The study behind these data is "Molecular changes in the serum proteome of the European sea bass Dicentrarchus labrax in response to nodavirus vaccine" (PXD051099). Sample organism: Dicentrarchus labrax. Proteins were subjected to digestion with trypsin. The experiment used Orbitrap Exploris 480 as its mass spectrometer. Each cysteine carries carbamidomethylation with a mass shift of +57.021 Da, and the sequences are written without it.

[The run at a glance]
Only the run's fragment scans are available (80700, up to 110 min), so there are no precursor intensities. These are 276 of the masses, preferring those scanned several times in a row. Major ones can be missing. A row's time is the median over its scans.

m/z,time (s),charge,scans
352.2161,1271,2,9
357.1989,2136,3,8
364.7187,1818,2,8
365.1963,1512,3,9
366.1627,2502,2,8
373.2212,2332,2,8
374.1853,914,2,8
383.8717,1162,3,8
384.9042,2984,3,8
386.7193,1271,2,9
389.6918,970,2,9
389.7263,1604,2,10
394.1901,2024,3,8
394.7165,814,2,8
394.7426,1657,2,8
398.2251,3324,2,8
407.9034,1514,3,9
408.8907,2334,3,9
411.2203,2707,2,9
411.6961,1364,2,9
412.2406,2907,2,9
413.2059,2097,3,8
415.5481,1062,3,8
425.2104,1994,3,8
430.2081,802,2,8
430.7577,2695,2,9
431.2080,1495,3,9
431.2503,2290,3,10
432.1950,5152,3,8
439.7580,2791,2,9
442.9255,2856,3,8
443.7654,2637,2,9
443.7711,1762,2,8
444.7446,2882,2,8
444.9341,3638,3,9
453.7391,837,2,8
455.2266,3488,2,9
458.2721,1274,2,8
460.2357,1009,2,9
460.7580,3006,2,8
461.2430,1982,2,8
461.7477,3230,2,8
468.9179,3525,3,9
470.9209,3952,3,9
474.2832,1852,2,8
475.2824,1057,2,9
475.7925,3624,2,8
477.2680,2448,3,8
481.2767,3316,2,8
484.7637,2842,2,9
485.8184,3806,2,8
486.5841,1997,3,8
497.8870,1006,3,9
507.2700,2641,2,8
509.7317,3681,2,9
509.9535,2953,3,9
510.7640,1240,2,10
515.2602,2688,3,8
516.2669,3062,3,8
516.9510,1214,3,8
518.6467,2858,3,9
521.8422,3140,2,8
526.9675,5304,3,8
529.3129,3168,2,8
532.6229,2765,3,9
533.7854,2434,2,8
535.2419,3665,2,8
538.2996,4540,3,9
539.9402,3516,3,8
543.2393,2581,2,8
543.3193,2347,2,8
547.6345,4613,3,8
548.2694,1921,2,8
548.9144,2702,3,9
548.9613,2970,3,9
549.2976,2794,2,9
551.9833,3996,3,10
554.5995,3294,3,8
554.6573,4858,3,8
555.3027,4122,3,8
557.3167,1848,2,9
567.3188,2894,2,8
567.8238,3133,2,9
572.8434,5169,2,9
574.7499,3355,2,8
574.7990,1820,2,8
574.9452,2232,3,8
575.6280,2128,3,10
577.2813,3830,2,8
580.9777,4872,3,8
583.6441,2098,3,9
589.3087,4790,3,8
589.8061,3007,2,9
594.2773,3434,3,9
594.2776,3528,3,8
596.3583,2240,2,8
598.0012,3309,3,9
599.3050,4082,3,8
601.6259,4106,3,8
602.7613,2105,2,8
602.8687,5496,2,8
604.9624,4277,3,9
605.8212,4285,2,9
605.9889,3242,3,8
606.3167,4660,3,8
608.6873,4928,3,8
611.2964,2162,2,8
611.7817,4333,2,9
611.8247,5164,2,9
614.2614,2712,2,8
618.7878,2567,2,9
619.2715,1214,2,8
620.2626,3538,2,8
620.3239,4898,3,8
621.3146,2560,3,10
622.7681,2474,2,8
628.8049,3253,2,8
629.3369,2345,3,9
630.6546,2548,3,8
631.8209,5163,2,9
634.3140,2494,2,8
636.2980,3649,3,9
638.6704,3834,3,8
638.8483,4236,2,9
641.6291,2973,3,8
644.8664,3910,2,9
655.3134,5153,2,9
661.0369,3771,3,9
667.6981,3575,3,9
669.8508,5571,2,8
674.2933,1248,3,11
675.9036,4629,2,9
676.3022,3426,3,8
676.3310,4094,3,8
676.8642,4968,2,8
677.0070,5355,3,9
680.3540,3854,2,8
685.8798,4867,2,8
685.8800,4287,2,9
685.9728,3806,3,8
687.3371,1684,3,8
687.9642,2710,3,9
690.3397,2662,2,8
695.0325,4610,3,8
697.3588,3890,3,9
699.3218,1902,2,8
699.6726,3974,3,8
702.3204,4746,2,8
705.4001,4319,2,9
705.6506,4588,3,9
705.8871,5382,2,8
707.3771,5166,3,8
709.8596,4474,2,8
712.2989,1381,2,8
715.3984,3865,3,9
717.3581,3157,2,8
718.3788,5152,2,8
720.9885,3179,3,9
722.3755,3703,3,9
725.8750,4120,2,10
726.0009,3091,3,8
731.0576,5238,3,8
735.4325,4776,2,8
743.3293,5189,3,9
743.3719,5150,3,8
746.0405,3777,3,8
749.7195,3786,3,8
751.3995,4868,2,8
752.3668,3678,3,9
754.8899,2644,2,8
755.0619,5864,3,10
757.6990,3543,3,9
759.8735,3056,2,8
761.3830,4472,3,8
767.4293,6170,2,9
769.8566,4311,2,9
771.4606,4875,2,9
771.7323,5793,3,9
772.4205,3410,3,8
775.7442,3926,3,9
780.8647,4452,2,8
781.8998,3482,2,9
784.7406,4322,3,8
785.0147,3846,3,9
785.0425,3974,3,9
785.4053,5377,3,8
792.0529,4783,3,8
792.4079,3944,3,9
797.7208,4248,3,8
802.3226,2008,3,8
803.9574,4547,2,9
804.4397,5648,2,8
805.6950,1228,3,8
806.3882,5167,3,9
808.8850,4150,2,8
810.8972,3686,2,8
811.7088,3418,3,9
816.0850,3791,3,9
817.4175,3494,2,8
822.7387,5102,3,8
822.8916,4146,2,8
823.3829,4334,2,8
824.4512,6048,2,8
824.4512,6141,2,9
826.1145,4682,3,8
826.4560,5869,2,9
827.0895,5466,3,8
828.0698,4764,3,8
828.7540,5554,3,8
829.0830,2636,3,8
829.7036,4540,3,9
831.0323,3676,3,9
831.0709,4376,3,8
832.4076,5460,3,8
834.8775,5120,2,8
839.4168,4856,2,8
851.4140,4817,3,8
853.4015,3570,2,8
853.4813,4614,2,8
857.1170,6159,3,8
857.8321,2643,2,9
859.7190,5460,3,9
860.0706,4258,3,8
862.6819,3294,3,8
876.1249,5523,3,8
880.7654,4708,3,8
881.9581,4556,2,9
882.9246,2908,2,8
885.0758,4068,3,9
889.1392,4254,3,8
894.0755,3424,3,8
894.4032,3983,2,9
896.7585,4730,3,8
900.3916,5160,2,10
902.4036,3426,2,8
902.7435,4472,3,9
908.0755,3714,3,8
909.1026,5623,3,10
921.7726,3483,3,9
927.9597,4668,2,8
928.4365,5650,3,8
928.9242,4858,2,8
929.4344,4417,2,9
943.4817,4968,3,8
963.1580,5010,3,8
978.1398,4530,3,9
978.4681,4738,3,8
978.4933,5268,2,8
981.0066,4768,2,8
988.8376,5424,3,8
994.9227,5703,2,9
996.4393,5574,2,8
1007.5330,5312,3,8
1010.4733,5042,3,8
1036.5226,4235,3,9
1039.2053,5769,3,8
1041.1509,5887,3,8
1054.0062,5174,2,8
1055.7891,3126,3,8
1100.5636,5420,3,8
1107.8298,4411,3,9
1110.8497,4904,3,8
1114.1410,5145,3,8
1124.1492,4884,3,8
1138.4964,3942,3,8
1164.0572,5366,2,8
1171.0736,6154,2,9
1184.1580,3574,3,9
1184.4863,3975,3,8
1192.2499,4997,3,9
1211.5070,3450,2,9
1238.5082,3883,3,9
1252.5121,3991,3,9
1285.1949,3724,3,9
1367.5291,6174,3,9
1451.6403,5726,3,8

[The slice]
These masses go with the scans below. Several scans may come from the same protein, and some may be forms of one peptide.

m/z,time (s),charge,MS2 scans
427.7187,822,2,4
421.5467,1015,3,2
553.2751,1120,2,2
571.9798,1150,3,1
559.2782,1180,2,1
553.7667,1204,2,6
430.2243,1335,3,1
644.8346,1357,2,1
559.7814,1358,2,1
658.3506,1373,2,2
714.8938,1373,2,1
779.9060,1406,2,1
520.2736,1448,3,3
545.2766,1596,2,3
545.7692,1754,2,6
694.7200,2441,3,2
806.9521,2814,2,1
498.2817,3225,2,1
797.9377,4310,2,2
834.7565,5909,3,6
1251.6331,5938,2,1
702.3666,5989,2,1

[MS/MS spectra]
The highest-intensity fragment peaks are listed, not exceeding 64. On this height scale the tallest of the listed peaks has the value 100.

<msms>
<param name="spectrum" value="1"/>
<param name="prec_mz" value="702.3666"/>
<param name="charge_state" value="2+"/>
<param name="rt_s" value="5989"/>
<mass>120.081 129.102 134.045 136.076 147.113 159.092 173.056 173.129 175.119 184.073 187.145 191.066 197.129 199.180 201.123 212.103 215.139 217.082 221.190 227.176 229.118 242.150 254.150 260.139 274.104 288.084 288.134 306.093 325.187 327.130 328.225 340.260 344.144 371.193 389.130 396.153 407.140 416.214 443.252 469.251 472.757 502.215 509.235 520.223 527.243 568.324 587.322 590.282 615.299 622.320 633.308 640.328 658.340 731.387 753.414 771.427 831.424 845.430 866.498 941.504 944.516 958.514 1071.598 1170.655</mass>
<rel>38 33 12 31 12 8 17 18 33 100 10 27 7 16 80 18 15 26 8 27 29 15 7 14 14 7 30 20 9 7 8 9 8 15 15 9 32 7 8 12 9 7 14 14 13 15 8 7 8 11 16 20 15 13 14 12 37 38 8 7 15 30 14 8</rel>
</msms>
Top candidate: EGSASILILLTDGD (prob. 99%)
Peak identities:
134.045 y1
173.056 y2-H2O
191.066 y2
274.104 b3
288.084 y3-H2O
306.093 y3
327.130 b4-H2O
328.225 int(LLT)
340.260 int(ILI)
389.130 y4-H2O
407.140 y4
443.252 int(LLTD)
502.215 y5-H2O
520.223 y5
527.243 b6-H2O
615.299 y6-H2O
633.308 y6
640.328 b7-H2O
658.340 b7
753.414 b8-H2O
771.427 b8
866.498 b9-H2O

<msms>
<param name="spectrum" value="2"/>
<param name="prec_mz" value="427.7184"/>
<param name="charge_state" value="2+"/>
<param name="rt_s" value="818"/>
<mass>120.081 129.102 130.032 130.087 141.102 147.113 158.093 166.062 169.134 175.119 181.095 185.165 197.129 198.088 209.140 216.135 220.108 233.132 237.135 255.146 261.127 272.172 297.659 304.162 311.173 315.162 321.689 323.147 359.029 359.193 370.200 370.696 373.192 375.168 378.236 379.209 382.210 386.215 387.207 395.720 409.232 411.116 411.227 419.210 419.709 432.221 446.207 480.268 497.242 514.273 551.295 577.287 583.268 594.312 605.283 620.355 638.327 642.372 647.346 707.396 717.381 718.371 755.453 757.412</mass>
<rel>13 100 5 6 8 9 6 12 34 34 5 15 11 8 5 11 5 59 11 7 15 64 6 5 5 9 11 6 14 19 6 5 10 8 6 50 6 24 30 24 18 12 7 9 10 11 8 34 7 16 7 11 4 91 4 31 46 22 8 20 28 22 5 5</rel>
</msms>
Top candidate: M(+15.99)LNAHPR (prob. 99%)
Peak identities:
158.093 y1-NH3
175.119 y1
197.129 b2-CH4SO
233.132 a2
255.146 y2-NH3
261.127 b2
272.172 y2
297.659 y5(2+)
311.173 b3-CH4SO
323.147 int(NAH)
375.168 b3
382.210 b4-CH4SO
395.720 p-CH4SO(2+)
409.232 y3
419.210 p-NH3(2+)
419.709 p-NH3(2+) 13C
446.207 b4
480.268 y4
577.287 y5-NH3
583.268 b5
594.312 y5
707.396 y6

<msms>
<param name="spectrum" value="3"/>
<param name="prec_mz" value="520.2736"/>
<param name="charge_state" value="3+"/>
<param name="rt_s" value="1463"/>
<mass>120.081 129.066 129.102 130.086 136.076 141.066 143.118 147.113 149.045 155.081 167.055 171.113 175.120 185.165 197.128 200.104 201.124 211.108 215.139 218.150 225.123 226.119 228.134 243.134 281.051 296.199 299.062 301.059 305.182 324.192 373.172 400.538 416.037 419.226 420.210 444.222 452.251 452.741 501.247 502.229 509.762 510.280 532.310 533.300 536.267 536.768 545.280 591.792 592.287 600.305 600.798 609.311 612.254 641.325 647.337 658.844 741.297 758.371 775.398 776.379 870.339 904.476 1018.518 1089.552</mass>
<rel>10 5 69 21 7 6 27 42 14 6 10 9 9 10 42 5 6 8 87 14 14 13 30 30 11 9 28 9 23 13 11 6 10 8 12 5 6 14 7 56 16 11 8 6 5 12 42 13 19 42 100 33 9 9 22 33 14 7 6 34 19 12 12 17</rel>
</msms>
Top candidate: ELVQANKEN(+0.98)LNSAK (prob. 75%) or ELVQANKENLN(+0.98)SAK (prob. 25%)
Localization is not certain.
Peak identities for the first candidate:
129.102 y1-H2O
130.086 y1-NH3
147.113 y1
200.104 int(QA)
201.124 y2-NH3
215.139 a2
218.150 y2
225.123 b2-H2O
228.134 int(VQ)
243.134 b2
305.182 y3
324.192 b3-H2O
373.172 int(KEN(+0.98))
419.226 y4
452.251 b4-H2O
452.741 y8(2+)
501.247 y9-NH3(2+)
509.762 y9(2+)
532.310 y5
536.768 y10-NH3(2+)
545.280 y10(2+)
600.305 y11-H2O(2+)
600.798 y11-NH3(2+)
609.311 y11(2+)
647.337 y6
658.844 y12(2+)
758.371 y7-H2O
776.379 y7
904.476 y8
1018.518 y9
1089.552 y10

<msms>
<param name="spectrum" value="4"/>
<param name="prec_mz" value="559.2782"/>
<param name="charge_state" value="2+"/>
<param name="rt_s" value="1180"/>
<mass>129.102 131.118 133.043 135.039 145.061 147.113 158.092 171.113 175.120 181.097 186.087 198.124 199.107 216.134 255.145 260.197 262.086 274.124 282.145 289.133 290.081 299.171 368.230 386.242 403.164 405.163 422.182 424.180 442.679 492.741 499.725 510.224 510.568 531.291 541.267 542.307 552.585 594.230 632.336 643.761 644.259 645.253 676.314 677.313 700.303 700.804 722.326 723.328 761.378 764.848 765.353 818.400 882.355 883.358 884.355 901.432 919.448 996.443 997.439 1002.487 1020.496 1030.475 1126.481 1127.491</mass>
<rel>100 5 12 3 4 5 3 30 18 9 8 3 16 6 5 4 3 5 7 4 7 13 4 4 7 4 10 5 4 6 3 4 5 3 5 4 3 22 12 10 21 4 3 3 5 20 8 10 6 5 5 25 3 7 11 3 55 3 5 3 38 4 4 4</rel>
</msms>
Top candidate: PTTGETNLER (prob. 99%)
Peak identities:
158.092 y1-NH3
171.113 a2
175.120 y1
181.097 b2-H2O
199.107 b2
282.145 b3-H2O
531.291 y4
632.336 y5
761.378 y6
818.400 y7
901.432 y8-H2O
919.448 y8
1002.487 y9-H2O
1020.496 y9

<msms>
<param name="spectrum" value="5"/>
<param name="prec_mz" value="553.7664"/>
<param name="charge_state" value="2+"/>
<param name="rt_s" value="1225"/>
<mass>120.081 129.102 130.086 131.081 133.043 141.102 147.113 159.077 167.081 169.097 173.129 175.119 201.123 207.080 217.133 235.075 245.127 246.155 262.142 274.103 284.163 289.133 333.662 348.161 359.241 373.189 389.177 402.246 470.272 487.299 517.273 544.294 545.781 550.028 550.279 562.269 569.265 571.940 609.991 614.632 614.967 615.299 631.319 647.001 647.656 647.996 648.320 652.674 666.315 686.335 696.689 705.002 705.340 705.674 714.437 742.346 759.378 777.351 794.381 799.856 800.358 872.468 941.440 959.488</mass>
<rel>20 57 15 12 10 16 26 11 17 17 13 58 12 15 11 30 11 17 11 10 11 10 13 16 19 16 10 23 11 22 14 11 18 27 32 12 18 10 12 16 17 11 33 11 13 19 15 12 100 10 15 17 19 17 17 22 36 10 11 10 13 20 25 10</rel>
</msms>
Top candidate: M(+15.99)SLQNN(+0.98)GVAR (prob. 99%)
Peak identities:
175.119 y1
207.080 a2
235.075 b2
246.155 y2
284.163 b3-CH4SO
348.161 b3
402.246 y4
517.273 y5
631.319 y6
742.346 y7-NH3
759.378 y7
872.468 y8
959.488 y9

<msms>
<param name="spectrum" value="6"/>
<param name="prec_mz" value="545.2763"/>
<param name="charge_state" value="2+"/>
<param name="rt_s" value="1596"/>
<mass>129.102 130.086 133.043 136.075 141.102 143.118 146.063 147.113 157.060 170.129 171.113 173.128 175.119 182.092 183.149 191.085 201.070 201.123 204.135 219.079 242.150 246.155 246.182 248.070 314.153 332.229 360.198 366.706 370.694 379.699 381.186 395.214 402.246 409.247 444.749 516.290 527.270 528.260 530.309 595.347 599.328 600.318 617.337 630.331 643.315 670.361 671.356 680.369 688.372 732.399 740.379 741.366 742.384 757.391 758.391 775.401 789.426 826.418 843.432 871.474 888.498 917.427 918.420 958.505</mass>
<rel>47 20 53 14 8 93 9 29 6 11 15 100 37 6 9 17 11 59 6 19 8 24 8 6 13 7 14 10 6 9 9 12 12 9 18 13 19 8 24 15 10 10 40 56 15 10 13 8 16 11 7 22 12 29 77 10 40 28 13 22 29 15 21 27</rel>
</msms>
Relative to scan 5, the neutral mass is about 16.98 Da lighter. Shared peaks include that scan's y1, y2 and y4.
Top candidate: MSLQNNGVAR (prob. 99%)
Peak identities:
175.119 y1
191.085 a2
201.070 b2-H2O
219.079 b2
246.155 y2
314.153 b3-H2O
379.699 y7(2+)
402.246 y4
516.290 y5
630.331 y6
741.366 y7-NH3
758.391 y7
871.474 y8
958.505 y9

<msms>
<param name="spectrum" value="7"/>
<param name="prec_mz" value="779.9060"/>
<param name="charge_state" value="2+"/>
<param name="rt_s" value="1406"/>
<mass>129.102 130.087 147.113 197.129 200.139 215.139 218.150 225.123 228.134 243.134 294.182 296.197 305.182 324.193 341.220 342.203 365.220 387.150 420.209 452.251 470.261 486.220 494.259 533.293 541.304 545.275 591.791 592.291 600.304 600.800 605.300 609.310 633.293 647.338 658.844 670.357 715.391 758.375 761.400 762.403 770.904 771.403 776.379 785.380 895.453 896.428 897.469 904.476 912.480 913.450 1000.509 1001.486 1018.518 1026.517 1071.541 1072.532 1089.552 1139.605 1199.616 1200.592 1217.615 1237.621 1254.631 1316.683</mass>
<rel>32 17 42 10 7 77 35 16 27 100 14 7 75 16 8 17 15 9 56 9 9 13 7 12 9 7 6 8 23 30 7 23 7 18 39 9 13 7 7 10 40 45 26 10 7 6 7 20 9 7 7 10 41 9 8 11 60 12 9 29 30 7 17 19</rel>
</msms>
Top candidate: ELVQANKENLN(+0.98)SAK (prob. 99%)
Peak identities:
129.102 y1-H2O
130.087 y1-NH3
147.113 y1
200.139 y2-H2O
215.139 a2
218.150 y2
225.123 b2-H2O
228.134 int(VQ)
243.134 b2
305.182 y3
324.193 b3-H2O
341.220 int(LVQ)
342.203 b3
420.209 y4
452.251 b4-H2O
470.261 b4
533.293 y5
545.275 y10(2+)
600.304 y11-H2O(2+)
600.800 y11-NH3(2+)
609.310 y11(2+)
647.338 y6
658.844 y12(2+)
715.391 y13(2+)
758.375 y7-H2O
770.904 p-H2O(2+)
771.403 p-H2O(2+) 13C
776.379 y7
895.453 b8-NH3
904.476 y8
912.480 b8
1000.509 y9-H2O
1001.486 y9-NH3
1018.518 y9
1026.517 b9
1071.541 y10-H2O
1072.532 y10-NH3
1089.552 y10
1139.605 b10
1200.592 y11-NH3
1217.615 y11
1254.631 b11
1316.683 y12

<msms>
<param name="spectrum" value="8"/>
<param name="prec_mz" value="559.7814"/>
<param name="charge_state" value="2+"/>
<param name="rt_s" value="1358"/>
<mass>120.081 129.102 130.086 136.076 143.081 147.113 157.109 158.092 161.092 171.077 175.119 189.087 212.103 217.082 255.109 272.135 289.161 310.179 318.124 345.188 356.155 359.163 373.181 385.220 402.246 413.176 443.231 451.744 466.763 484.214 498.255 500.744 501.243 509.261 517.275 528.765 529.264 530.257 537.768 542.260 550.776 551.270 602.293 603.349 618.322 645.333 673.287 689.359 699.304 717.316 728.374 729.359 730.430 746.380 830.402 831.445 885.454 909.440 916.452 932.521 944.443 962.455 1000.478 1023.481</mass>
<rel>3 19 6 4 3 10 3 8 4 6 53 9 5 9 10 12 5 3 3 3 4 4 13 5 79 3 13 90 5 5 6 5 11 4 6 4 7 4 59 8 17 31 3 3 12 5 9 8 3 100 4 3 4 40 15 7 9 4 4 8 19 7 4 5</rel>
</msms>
Top candidate: TDRGATDINR (prob. 99%)
Peak identities:
157.109 y1-H2O
158.092 y1-NH3
175.119 y1
189.087 a2
217.082 b2
272.135 y2-NH3
289.161 y2
356.155 b3-NH3
359.163 b7(2+)
373.181 b3
385.220 y3-NH3
402.246 y3
413.176 b4-NH3
443.231 y8-NH3(2+)
451.744 y8(2+)
484.214 b5-NH3
500.744 y9-NH3(2+)
501.243 b5
509.261 y9(2+)
517.275 y4
550.776 p-H2O(2+)
551.270 p-NH3(2+)
602.293 b6
618.322 y5
689.359 y6
699.304 b7-H2O
717.316 b7
728.374 y7-H2O
729.359 y7-NH3
746.380 y7
830.402 b8
885.454 y8-NH3
916.452 a9
944.443 b9
1000.478 y9-NH3

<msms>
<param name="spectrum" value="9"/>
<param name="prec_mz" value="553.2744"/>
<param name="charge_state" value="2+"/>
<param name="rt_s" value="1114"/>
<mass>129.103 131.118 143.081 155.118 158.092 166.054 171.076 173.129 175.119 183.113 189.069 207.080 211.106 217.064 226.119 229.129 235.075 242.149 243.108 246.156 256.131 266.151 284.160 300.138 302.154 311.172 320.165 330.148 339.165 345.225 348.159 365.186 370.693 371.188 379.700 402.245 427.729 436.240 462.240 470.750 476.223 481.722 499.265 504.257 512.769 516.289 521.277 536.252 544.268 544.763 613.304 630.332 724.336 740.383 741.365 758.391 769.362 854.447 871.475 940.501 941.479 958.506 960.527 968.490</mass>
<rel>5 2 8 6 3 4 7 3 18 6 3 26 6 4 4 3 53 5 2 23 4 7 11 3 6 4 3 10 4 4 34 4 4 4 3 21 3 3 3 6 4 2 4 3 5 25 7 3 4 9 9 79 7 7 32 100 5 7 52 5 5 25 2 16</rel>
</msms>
Against scan 5, this peptide measures about 0.98 Da lighter. Recurring here: scan 5's b2, b3, y1, y2 and y4. Moved by the same mass: that scan's y5 to 516.289, y6 to 630.332, y7 to 758.391, y8 to 871.475, y9 to 958.506.
Top candidate: M(+15.99)SLQNNGVAR (prob. 99%)
Peak identities:
158.092 y1-NH3
171.076 b2-CH4SO
175.119 y1
207.080 a2
217.064 b2-H2O
229.129 y2-NH3
235.075 b2
242.149 int(LQ)
243.108 int(QN)
246.156 y2
284.160 b3-CH4SO
320.165 a3
330.148 b3-H2O
345.225 y3
348.159 b3
371.188 y7-NH3(2+)
379.700 y7(2+)
402.245 y4
427.729 y8-NH3(2+)
436.240 y8(2+)
470.750 y9-H2O(2+)
499.265 y5-NH3
516.289 y5
521.277 p-CH4SO(2+)
544.268 p-H2O(2+)
544.763 p-NH3(2+)
613.304 y6-NH3
630.332 y6
741.365 y7-NH3
758.391 y7
854.447 y8-NH3
871.475 y8
940.501 y9-H2O
941.479 y9-NH3
958.506 y9

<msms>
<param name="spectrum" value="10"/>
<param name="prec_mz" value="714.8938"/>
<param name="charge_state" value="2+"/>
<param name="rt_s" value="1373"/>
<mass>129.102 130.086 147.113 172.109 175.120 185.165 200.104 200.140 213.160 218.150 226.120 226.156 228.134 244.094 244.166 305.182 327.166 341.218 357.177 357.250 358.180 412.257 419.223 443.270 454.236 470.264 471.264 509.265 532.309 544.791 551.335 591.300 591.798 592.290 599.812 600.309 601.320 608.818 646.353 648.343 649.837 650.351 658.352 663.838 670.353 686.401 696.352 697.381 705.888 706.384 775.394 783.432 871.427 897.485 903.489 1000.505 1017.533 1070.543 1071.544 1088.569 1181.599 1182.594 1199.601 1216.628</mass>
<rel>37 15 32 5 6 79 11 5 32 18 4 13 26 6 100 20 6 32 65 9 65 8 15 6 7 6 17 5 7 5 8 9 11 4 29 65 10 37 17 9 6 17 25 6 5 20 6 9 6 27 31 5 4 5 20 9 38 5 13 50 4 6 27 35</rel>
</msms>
Against scan 7, this peptide measures about 130.02 Da lighter. Shared peaks include that scan's y1, y2 and y3. Moved by the same mass: scan 7's y7 to 646.353 (y6 here).
Top candidate: LVQANKENLNSAK (prob. 99%)
Peak identities:
129.102 y1-H2O
130.086 y1-NH3
147.113 y1
172.109 int(QA-CO)
185.165 a2
200.104 int(QA)
200.140 y2-H2O
213.160 b2
218.150 y2
228.134 int(VQ)
244.094 int(EN)
305.182 y3
341.218 b3
357.177 int(ENL)
412.257 b4
419.223 y4
509.265 y9(2+)
532.309 y5
544.791 y10(2+)
599.812 y11-H2O(2+)
600.309 y11-NH3(2+)
608.818 y11(2+)
646.353 y6
649.837 y12-NH3(2+)
658.352 y12(2+)
705.888 p-H2O(2+)
706.384 p-NH3(2+)
775.394 y7
783.432 b7
897.485 b8
903.489 y8
1000.505 y9-NH3
1017.533 y9
1071.544 y10-NH3
1088.569 y10
1199.601 y11-NH3
1216.628 y11

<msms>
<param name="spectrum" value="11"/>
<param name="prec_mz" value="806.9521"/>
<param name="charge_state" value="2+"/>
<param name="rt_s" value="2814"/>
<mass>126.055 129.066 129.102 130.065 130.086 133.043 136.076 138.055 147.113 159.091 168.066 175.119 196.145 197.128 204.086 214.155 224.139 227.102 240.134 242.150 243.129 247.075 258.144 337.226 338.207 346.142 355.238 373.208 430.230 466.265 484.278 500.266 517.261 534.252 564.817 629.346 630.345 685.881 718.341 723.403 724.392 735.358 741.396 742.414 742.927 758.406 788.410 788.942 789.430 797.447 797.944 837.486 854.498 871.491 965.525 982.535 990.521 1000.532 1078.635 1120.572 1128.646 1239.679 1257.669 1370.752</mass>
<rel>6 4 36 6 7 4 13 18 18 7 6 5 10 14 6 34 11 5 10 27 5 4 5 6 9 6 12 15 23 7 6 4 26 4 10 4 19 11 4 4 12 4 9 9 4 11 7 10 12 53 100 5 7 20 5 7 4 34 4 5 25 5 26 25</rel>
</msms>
Top candidate: QLLEKELQLSGPEK as its M+1 isotope (prob. 99%)
Peak identities:
129.102 y1-H2O
130.086 y1-NH3
147.113 y1
214.155 a2
224.139 b2-H2O
227.102 int(PE)
242.150 b2
258.144 y2-H2O
337.226 b3-H2O
338.207 b3-NH3
355.238 b3
373.208 y3
430.230 y4
466.265 b4-H2O
484.278 b4
517.261 y5
564.817 y10(2+)
630.345 y6
685.881 y12(2+)
723.403 b6-H2O
724.392 b6-NH3
758.406 y7
797.447 p-H2O(2+)
797.944 p-NH3(2+)
854.498 b7
871.491 y8
965.525 b8-NH3
1000.532 y9
1257.669 y11
1370.752 y12

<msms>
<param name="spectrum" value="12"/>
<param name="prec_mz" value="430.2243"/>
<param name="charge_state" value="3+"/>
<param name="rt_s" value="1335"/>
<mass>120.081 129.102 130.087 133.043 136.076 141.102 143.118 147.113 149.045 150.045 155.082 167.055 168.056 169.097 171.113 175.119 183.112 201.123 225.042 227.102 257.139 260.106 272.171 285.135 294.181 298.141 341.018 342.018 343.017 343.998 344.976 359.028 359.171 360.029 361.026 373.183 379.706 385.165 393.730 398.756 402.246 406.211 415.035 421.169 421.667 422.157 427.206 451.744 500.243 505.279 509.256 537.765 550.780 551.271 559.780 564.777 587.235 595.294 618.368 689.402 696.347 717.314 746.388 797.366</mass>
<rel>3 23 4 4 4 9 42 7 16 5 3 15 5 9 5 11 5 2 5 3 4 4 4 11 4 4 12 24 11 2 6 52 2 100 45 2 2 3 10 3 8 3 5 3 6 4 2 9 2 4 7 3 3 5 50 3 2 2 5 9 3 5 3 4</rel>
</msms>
Compared with scan 8, this peptide measures about 170.10 Da heavier. The peaks in common include that scan's y1, y3, y8(2+) and y9(2+).
Top candidate: GITDRGATDINR (prob. 98%)
Peak identities:
143.118 a2
171.113 b2
175.119 y1
373.183 int(TDR)
402.246 y3
451.744 y8(2+)
500.243 y4-NH3
509.256 y9(2+)
550.780 y10-H2O(2+)
551.271 y10-NH3(2+)
559.780 y10(2+)

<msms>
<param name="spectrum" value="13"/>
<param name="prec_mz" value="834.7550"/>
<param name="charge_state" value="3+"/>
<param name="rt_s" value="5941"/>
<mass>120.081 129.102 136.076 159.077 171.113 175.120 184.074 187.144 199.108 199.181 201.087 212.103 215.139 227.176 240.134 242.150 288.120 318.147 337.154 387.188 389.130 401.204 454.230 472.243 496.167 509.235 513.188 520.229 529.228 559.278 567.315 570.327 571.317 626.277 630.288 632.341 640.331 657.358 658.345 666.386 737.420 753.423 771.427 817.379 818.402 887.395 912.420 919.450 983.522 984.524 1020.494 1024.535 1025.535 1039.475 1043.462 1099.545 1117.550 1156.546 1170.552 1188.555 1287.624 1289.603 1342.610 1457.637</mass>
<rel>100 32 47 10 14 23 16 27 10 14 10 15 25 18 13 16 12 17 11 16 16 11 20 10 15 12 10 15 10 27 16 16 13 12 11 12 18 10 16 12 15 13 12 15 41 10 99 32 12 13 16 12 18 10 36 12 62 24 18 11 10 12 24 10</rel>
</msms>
Relative to scan 1, this peptide measures about 1098.52 Da heavier. Shared peaks include scan 1's b7 and b8. Shifted by that mass: that scan's y2 to 1289.603 (y12 here).
Top candidate: EGSASILILLTDGDPTTGETNLER (prob. 90%)
Peak identities:
159.077 a2
175.120 y1
288.120 int(TGE)
387.188 int(LTDG)
389.130 int(TDGD)
559.278 y10(2+)
632.341 y5
640.331 b7-H2O
658.345 b7
753.423 b8-H2O
771.427 b8
818.402 y7
919.450 y8
1020.494 y9
1099.545 y10-H2O
1117.550 y10
1289.603 y12
Apparently also in the isolation window: NPDGELMPWCFFR, charge 2, m/z 834.87; its peaks: b2 212.103, b6 626.277, y6 912.420, y7 1043.462, y8 1156.546, y10 1342.610, y11 1457.637

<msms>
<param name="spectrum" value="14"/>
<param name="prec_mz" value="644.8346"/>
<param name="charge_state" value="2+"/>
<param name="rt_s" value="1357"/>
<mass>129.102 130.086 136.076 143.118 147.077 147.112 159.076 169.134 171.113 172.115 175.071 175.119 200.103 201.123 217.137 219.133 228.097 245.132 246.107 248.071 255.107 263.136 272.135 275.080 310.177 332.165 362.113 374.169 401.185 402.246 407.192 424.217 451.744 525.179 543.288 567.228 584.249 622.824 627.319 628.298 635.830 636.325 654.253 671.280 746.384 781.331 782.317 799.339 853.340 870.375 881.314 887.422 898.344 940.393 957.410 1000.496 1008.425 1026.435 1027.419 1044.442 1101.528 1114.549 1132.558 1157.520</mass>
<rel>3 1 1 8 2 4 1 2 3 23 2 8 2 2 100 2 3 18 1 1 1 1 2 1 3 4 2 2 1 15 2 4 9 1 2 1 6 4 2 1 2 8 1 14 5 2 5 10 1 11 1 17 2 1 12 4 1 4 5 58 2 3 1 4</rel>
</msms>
Same neutral mass as scan 12, at another charge and at about the same time. Shared peaks include that scan's b2, y1, y3 and y8(2+).
Top candidate: GITDRGATDINR (prob. 99%)
Peak identities:
143.118 a2
171.113 b2
175.119 y1
272.135 y2-NH3
402.246 y3
451.744 y8(2+)
543.288 b5
635.830 p-H2O(2+)
636.325 p-NH3(2+)
746.384 y7
887.422 b9
1000.496 b10
1101.528 y10-NH3
1114.549 b11
Apparently also in the isolation window: MISSAQSCNYK, charge 2, m/z 644.79; its peaks: y1 147.112, b2 245.132, y2 310.177, b3 332.165, y3 424.217, y4 584.249, y5 671.280, y6 799.339, y7 870.375, y8 957.410, y9 1044.442, y10 1157.520

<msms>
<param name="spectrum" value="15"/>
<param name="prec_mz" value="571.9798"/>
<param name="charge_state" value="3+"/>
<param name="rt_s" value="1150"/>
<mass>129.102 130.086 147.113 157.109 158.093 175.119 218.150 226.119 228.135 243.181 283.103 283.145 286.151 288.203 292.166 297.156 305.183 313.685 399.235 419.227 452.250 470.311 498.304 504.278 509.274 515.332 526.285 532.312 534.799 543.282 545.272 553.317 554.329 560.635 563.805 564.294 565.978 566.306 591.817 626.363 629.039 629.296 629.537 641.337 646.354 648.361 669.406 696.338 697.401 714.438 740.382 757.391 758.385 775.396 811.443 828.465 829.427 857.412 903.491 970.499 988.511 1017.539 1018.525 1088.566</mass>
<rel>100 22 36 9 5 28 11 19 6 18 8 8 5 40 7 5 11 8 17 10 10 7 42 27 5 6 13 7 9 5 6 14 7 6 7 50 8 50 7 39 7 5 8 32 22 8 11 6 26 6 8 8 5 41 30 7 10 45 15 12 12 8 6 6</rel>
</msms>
Against scan 10, this peptide measures about 285.14 Da heavier. The peaks in common include scan 10's y4, y5, y6, y7, y8, y9, y9(2+) and y10. Shifted by that mass: scan 10's b2 to 498.304 (b4 here), b3 to 626.363 (b5 here), b4 to 697.401 (b6 here).
Top candidate: RELVQANKENLNSAK (prob. 99%)
Peak identities:
129.102 y1-H2O
130.086 y1-NH3
147.113 y1
218.150 y2
228.135 int(VQ)
286.151 b2
305.183 y3
313.685 b5(2+)
399.235 b3
419.227 y4
452.250 y8(2+)
470.311 a4
498.304 b4
509.274 y9(2+)
526.285 b9-NH3(2+)
532.312 y5
534.799 b9(2+)
565.978 p-H2O(3+)
566.306 p-NH3(3+)
591.817 b10(2+)
626.363 b5
646.354 y6
648.361 b11(2+)
669.406 a6
697.401 b6
740.382 b13-NH3(2+)
757.391 y7-H2O
775.396 y7
811.443 b7
903.491 y8
1017.539 y9
1088.566 y10
Apparently also in the isolation window: RQLQDSELR, charge 2, m/z 572.81; its peaks: y1 175.119, y2 288.203, y4 504.278, b5 641.337, b7 857.412, b8 970.499, y8 988.511

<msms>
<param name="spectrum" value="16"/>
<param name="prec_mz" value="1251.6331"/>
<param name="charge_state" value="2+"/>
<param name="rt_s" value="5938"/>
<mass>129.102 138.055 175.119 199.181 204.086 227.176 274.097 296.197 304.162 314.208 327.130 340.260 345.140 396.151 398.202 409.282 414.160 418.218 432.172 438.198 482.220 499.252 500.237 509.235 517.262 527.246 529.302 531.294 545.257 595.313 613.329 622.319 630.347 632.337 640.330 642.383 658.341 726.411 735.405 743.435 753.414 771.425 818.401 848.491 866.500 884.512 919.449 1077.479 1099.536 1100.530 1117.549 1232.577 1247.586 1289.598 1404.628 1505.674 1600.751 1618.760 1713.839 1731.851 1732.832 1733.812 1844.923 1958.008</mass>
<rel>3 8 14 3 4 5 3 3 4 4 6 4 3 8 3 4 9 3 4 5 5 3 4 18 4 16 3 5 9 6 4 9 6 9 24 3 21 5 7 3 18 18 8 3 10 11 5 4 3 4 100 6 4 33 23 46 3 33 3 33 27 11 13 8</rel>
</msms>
The same neutral mass as scan 13, in a different charge state and at about the same time. The peaks in common include scan 13's b7, b8, y1, y5, y7, y8, y10 and y12.
Top candidate: EGSASILILLTDGDPTTGETNLER (prob. 99%)
Peak identities:
175.119 y1
199.181 int(IL-CO)
227.176 int(IL)
296.197 int(SIL-H2O)
304.162 y2
314.208 int(SIL)
327.130 b4-H2O
340.260 int(ILI)
345.140 b4
414.160 b5-H2O
432.172 b5
517.262 a6
527.246 b6-H2O
531.294 y4
545.257 b6
630.347 a7
632.337 y5
640.330 b7-H2O
658.341 b7
743.435 a8
753.414 b8-H2O
771.425 b8
818.401 y7
866.500 b9-H2O
884.512 b9
919.449 y8
1099.536 y10-H2O
1100.530 y10-NH3
1117.549 y10
1232.577 y11
1289.598 y12
1404.628 y13
1505.674 y14
1600.751 y15-H2O
1618.760 y15
1713.839 y16-H2O
1731.851 y16
1844.923 y17
1958.008 y18

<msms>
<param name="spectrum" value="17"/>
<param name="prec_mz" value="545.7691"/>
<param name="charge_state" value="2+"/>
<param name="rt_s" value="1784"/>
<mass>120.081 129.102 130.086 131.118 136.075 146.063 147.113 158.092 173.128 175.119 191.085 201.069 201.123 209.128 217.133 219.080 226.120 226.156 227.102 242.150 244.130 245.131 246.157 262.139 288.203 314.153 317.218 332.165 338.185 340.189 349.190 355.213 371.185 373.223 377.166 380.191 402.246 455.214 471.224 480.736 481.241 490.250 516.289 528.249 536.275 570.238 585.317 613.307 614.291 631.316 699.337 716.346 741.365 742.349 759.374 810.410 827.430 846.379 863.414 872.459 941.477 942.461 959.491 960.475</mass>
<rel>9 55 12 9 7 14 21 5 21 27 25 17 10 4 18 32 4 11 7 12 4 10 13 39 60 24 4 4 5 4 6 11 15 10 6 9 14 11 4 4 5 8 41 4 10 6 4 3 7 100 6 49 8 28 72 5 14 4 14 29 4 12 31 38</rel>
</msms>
Compared with scan 6, this peptide measures about 0.99 Da heavier. Shared peaks include scan 6's b2, y1, y2, y4 and y5. Shifted by that mass, divided by the ion's charge: that scan's y6 to 631.316, y7 to 759.374, y7(2+) to 380.191, y8 to 872.459, y9 to 959.491.
Top candidate: MSLQN(+0.98)NGVAR (prob. 95%) or MSLQNN(+0.98)GVAR (prob. 5%)
Localization is not certain.
Peak identities for the first candidate:
158.092 y1-NH3
173.128 int(SL-CO)
175.119 y1
191.085 a2
201.069 b2-H2O
201.123 int(SL)
219.080 b2
242.150 int(LQ)
246.157 y2
314.153 b3-H2O
332.165 b3
380.191 y7(2+)
402.246 y4
516.289 y5
614.291 y6-NH3
631.316 y6
742.349 y7-NH3
759.374 y7
872.459 y8
941.477 y9-H2O
942.461 y9-NH3
959.491 y9

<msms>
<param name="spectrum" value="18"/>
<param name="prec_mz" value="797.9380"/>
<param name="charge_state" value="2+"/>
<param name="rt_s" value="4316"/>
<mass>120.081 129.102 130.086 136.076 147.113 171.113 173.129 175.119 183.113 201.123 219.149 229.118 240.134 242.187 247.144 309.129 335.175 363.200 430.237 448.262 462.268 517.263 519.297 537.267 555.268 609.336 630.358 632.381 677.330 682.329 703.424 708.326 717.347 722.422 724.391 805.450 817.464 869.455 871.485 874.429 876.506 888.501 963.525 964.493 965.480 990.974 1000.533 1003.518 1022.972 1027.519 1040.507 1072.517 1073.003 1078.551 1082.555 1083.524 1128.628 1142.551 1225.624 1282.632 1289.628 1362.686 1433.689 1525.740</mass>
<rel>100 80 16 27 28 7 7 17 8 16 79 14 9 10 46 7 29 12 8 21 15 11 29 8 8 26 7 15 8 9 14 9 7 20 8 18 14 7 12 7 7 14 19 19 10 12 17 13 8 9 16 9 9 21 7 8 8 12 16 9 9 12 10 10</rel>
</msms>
Top candidate: (-17.03)-QLLEKELQLSGPEK (prob. 90%)
Peak identities:
129.102 y1-H2O
130.086 y1-NH3
147.113 y1
430.237 y4
517.263 y5
724.391 b6
871.485 y8
1000.533 y9
1128.628 y10
Apparently also in the isolation window: VFVGNHFYHFDSAM(+15.99)LFVTSR, charge 3, m/z 797.38; its peaks: y1 175.119, b2 247.144, y3 363.200, y4 462.268, y5 609.336, y6 722.422, y7 869.455, y9 1027.519, y10 1142.551, y11 1289.628

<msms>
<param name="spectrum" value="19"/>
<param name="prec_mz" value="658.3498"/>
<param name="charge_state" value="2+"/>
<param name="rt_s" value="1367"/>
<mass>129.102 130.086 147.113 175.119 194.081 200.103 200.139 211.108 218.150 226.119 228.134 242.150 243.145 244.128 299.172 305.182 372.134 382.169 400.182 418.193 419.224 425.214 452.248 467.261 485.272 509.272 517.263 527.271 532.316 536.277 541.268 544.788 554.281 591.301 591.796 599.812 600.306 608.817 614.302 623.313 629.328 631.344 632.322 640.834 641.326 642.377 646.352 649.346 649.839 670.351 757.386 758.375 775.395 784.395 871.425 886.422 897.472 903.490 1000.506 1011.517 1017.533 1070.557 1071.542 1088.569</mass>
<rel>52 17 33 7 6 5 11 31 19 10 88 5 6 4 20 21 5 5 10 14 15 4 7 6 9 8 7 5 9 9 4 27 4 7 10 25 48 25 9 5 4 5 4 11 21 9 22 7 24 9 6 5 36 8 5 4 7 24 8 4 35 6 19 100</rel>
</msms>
Compared with scan 10, this peptide measures about 113.09 Da lighter. Recurring here: that scan's y6, y7, y8, y9, y9(2+), y10, y10(2+) and y11(2+). Moved by the same mass: scan 10's b3 to 228.134 (b2 here), b4 to 299.172 (b3 here), b7 to 670.351 (b6 here), b8 to 784.395 (b7 here).
Top candidate: VQANKENLNSAK (prob. 99%)
Peak identities:
129.102 y1-H2O
130.086 y1-NH3
147.113 y1
200.103 int(QA)
200.139 a2
211.108 b2-NH3
218.150 y2
228.134 b2
243.145 int(NK)
299.172 b3
305.182 y3
419.224 y4
452.248 y8(2+)
485.272 int(KENL)
509.272 y9(2+)
536.277 y10-NH3(2+)
541.268 b10-NH3(2+)
544.788 y10(2+)
599.812 y11-H2O(2+)
600.306 y11-NH3(2+)
608.817 y11(2+)
629.328 y6-NH3
646.352 y6
649.346 p-H2O(2+)
649.839 p-NH3(2+)
670.351 b6
757.386 y7-H2O
758.375 y7-NH3
775.395 y7
784.395 b7
897.472 b8
903.490 y8
1000.506 y9-NH3
1011.517 b9
1017.533 y9
1070.557 y10-H2O
1071.542 y10-NH3
1088.569 y10

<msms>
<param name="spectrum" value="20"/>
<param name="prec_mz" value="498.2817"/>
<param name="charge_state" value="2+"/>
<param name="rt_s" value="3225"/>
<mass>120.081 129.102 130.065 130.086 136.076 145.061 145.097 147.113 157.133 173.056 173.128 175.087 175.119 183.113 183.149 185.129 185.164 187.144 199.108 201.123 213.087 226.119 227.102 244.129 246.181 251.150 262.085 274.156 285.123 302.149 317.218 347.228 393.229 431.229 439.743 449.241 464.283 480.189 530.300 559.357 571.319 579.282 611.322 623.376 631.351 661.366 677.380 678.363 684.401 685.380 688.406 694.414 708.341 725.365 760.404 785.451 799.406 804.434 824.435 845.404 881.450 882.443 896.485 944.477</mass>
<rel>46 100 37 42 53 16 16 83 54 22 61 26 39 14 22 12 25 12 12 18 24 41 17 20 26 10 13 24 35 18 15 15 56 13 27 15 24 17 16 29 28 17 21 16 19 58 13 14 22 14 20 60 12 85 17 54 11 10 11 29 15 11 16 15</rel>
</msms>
Top candidate: VW(+15.99)AYLTVK (prob. 90%)
Peak identities:
129.102 y1-H2O
130.086 y1-NH3
136.076 imm Y
147.113 y1
246.181 y2
274.156 a2
302.149 b2
347.228 y3
439.743 y7-H2O(2+)
449.241 int(AYLT)
623.376 y5
694.414 y6
896.485 y7

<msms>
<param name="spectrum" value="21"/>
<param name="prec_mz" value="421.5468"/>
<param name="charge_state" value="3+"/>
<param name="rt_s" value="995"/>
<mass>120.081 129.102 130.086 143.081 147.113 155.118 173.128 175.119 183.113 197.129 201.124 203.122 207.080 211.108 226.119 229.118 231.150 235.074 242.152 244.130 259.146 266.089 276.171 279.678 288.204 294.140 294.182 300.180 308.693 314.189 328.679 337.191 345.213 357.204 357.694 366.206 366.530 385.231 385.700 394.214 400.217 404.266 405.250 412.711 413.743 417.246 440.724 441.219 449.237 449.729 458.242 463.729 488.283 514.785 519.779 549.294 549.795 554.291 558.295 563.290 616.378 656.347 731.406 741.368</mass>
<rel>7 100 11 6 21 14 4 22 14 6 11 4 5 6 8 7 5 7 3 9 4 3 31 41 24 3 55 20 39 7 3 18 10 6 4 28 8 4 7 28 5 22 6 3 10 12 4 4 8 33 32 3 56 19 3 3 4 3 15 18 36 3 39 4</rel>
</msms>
Against scan 9, this peptide measures about 157.08 Da heavier. Shared peaks include scan 9's b2 and y1. Moved by the same mass, divided by the ion's charge: that scan's y7(2+) to 458.242 (y8(2+) here), y8(2+) to 514.785 (y9(2+) here).
Top candidate: M(+15.99)SLQNN(+0.98)GVARR (prob. 99%)
Peak identities:
175.119 y1
207.080 a2
235.074 b2
279.678 y5(2+)
328.679 y6-NH3(2+)
337.191 y6(2+)
385.231 y3-NH3
385.700 y7-NH3(2+)
394.214 y7(2+)
400.217 p-CH4SO(3+)
449.729 y8-NH3(2+)
458.242 y8(2+)
514.785 y9(2+)
549.294 y10-H2O(2+)
549.795 y10-H2O(2+) 13C
558.295 y10(2+)
656.347 y6-NH3

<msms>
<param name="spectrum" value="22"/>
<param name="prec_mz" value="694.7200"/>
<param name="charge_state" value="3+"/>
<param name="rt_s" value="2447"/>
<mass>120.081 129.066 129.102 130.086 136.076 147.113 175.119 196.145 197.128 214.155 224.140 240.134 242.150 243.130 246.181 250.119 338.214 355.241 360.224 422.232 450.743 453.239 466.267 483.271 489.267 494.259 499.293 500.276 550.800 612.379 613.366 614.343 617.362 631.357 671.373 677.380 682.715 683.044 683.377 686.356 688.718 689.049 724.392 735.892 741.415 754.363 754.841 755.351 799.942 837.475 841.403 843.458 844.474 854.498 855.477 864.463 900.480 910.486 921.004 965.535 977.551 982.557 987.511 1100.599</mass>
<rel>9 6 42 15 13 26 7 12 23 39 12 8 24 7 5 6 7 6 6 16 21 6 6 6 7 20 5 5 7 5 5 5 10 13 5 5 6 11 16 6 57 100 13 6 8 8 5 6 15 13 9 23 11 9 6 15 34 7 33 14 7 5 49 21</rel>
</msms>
Top candidate: QLLEKELQLSGPEKENVK (prob. 99%)
Peak identities:
129.102 y1-H2O
130.086 y1-NH3
147.113 y1
214.155 a2
224.140 b2-H2O
242.150 b2
246.181 y2
360.224 y3
422.232 y7(2+)
450.743 y8(2+)
466.267 b4-H2O
483.271 b8-NH3(2+)
489.267 y4
494.259 y9(2+)
550.800 y10(2+)
614.343 y16(3+)
617.362 y5
671.373 y12(2+)
688.718 p-H2O(3+)
689.049 p-NH3(3+)
724.392 b6-NH3
735.892 y13(2+)
741.415 b6
799.942 y14(2+)
837.475 b7-NH3
843.458 y7
854.498 b7
864.463 y15(2+)
900.480 y8
921.004 y16(2+)
965.535 b8-NH3
977.551 y17(2+)
982.557 b8
987.511 y9
1100.599 y10

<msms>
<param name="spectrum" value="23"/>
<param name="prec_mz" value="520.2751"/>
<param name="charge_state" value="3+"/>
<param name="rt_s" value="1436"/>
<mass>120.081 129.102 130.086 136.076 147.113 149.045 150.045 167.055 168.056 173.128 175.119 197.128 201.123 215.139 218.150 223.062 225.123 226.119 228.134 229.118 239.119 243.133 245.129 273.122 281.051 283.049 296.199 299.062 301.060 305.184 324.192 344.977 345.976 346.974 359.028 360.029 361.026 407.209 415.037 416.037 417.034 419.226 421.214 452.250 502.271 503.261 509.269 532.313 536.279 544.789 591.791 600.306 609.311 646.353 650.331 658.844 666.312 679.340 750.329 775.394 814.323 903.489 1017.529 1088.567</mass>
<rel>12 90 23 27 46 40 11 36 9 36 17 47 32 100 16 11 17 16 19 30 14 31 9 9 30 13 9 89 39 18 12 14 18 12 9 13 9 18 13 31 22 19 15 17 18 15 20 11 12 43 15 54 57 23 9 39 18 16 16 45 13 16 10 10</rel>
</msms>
The same neutral mass as scan 7, in a different charge state. A modification may sit on another residue here, which would move the fragments between the two sites. Shared peaks include scan 7's b2, y1, y2, y3, y11(2+) and y12(2+).
Top candidate: ELVQ(+0.98)ANKENLNSAK (prob. 99%)
Peak identities:
129.102 y1-H2O
130.086 y1-NH3
147.113 y1
201.123 y2-NH3
215.139 a2
218.150 y2
225.123 b2-H2O
228.134 int(NL)
229.118 int(VQ(+0.98))
243.133 b2
305.184 y3
324.192 b3-H2O
419.226 y4
452.250 y8(2+)
509.269 y9(2+)
532.313 y5
536.279 y10-NH3(2+)
544.789 y10(2+)
600.306 y11-H2O(2+)
609.311 y11(2+)
646.353 y6
650.331 y12-NH3(2+)
658.844 y12(2+)
775.394 y7
903.489 y8
1017.529 y9
1088.567 y10

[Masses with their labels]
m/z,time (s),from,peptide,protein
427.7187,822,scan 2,M(+15.99)LNAHPR,"Inter-alpha-trypsin inhibitor heavy chain 3b, tandem duplicate 1 (A0A8P4KPX1)"
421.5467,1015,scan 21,M(+15.99)SLQNN(+0.98)GVARR,"Inter-alpha-trypsin inhibitor heavy chain 3b, tandem duplicate 1 (A0A8P4KPX1)"
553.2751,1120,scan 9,M(+15.99)SLQNNGVAR,"Inter-alpha-trypsin inhibitor heavy chain 3b, tandem duplicate 1 (A0A8P4KPX1)"
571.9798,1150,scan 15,RELVQANKENLNSAK,"Inter-alpha-trypsin inhibitor heavy chain 3b, tandem duplicate 1 (A0A8P4KPX1)"
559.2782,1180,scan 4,PTTGETNLER,"Inter-alpha-trypsin inhibitor heavy chain 3b, tandem duplicate 1 (A0A8P4KPX1)"
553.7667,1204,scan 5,M(+15.99)SLQNN(+0.98)GVAR,"Inter-alpha-trypsin inhibitor heavy chain 3b, tandem duplicate 1 (A0A8P4KPX1)"
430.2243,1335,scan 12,GITDRGATDINR,"Inter-alpha-trypsin inhibitor heavy chain 3b, tandem duplicate 1 (A0A8P4KPX1)"
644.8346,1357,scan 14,GITDRGATDINR,"Inter-alpha-trypsin inhibitor heavy chain 3b, tandem duplicate 1 (A0A8P4KPX1)"
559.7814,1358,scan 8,TDRGATDINR,"Inter-alpha-trypsin inhibitor heavy chain 3b, tandem duplicate 1 (A0A8P4KPX1)"
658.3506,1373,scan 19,VQANKENLNSAK,"Inter-alpha-trypsin inhibitor heavy chain 3b, tandem duplicate 1 (A0A8P4KPX1)"
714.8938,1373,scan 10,LVQANKENLNSAK,"Inter-alpha-trypsin inhibitor heavy chain 3b, tandem duplicate 1 (A0A8P4KPX1)"
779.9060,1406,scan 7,ELVQANKENLN(+0.98)SAK,"Inter-alpha-trypsin inhibitor heavy chain 3b, tandem duplicate 1 (A0A8P4KPX1)"
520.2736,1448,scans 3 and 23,ELVQ(+0.98)ANKENLNSAK,"Inter-alpha-trypsin inhibitor heavy chain 3b, tandem duplicate 1 (A0A8P4KPX1)"
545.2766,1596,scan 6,MSLQNNGVAR,"Inter-alpha-trypsin inhibitor heavy chain 3b, tandem duplicate 1 (A0A8P4KPX1)"
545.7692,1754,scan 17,MSLQN(+0.98)NGVAR (site uncertain),"Inter-alpha-trypsin inhibitor heavy chain 3b, tandem duplicate 1 (A0A8P4KPX1)"
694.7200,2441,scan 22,QLLEKELQLSGPEKENVK,"Inter-alpha-trypsin inhibitor heavy chain 3b, tandem duplicate 1 (A0A8P4KPX1)"
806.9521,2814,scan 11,QLLEKELQLSGPEK as its M+1 isotope,"Inter-alpha-trypsin inhibitor heavy chain 3b, tandem duplicate 1 (A0A8P4KPX1)"
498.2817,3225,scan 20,VW(+15.99)AYLTVK,"Inter-alpha-trypsin inhibitor heavy chain 3b, tandem duplicate 1 (A0A8P4KPX1)"
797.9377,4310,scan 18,(-17.03)-QLLEKELQLSGPEK,"Inter-alpha-trypsin inhibitor heavy chain 3b, tandem duplicate 1 (A0A8P4KPX1)"
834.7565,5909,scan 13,EGSASILILLTDGDPTTGETNLER,"Inter-alpha-trypsin inhibitor heavy chain 3b, tandem duplicate 1 (A0A8P4KPX1)"
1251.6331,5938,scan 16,EGSASILILLTDGDPTTGETNLER,"Inter-alpha-trypsin inhibitor heavy chain 3b, tandem duplicate 1 (A0A8P4KPX1)"
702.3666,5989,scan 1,EGSASILILLTDGD,"Inter-alpha-trypsin inhibitor heavy chain 3b, tandem duplicate 1 (A0A8P4KPX1)"

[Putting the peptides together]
- Scans 1, 2, 3, 4, 5, 6, 7, 8, 9, 10, 11, 12, 13, 14, 15, 16, 17, 18, 19, 20, 21, 22 and 23: 15 peptides of Inter-alpha-trypsin inhibitor heavy chain 3b, tandem duplicate 1 (LOC127372346, A0A8P4KPX1). These scans cover residues 318-332, 337-348, 356-386, 418-428 and 528-553 of its 919 residues.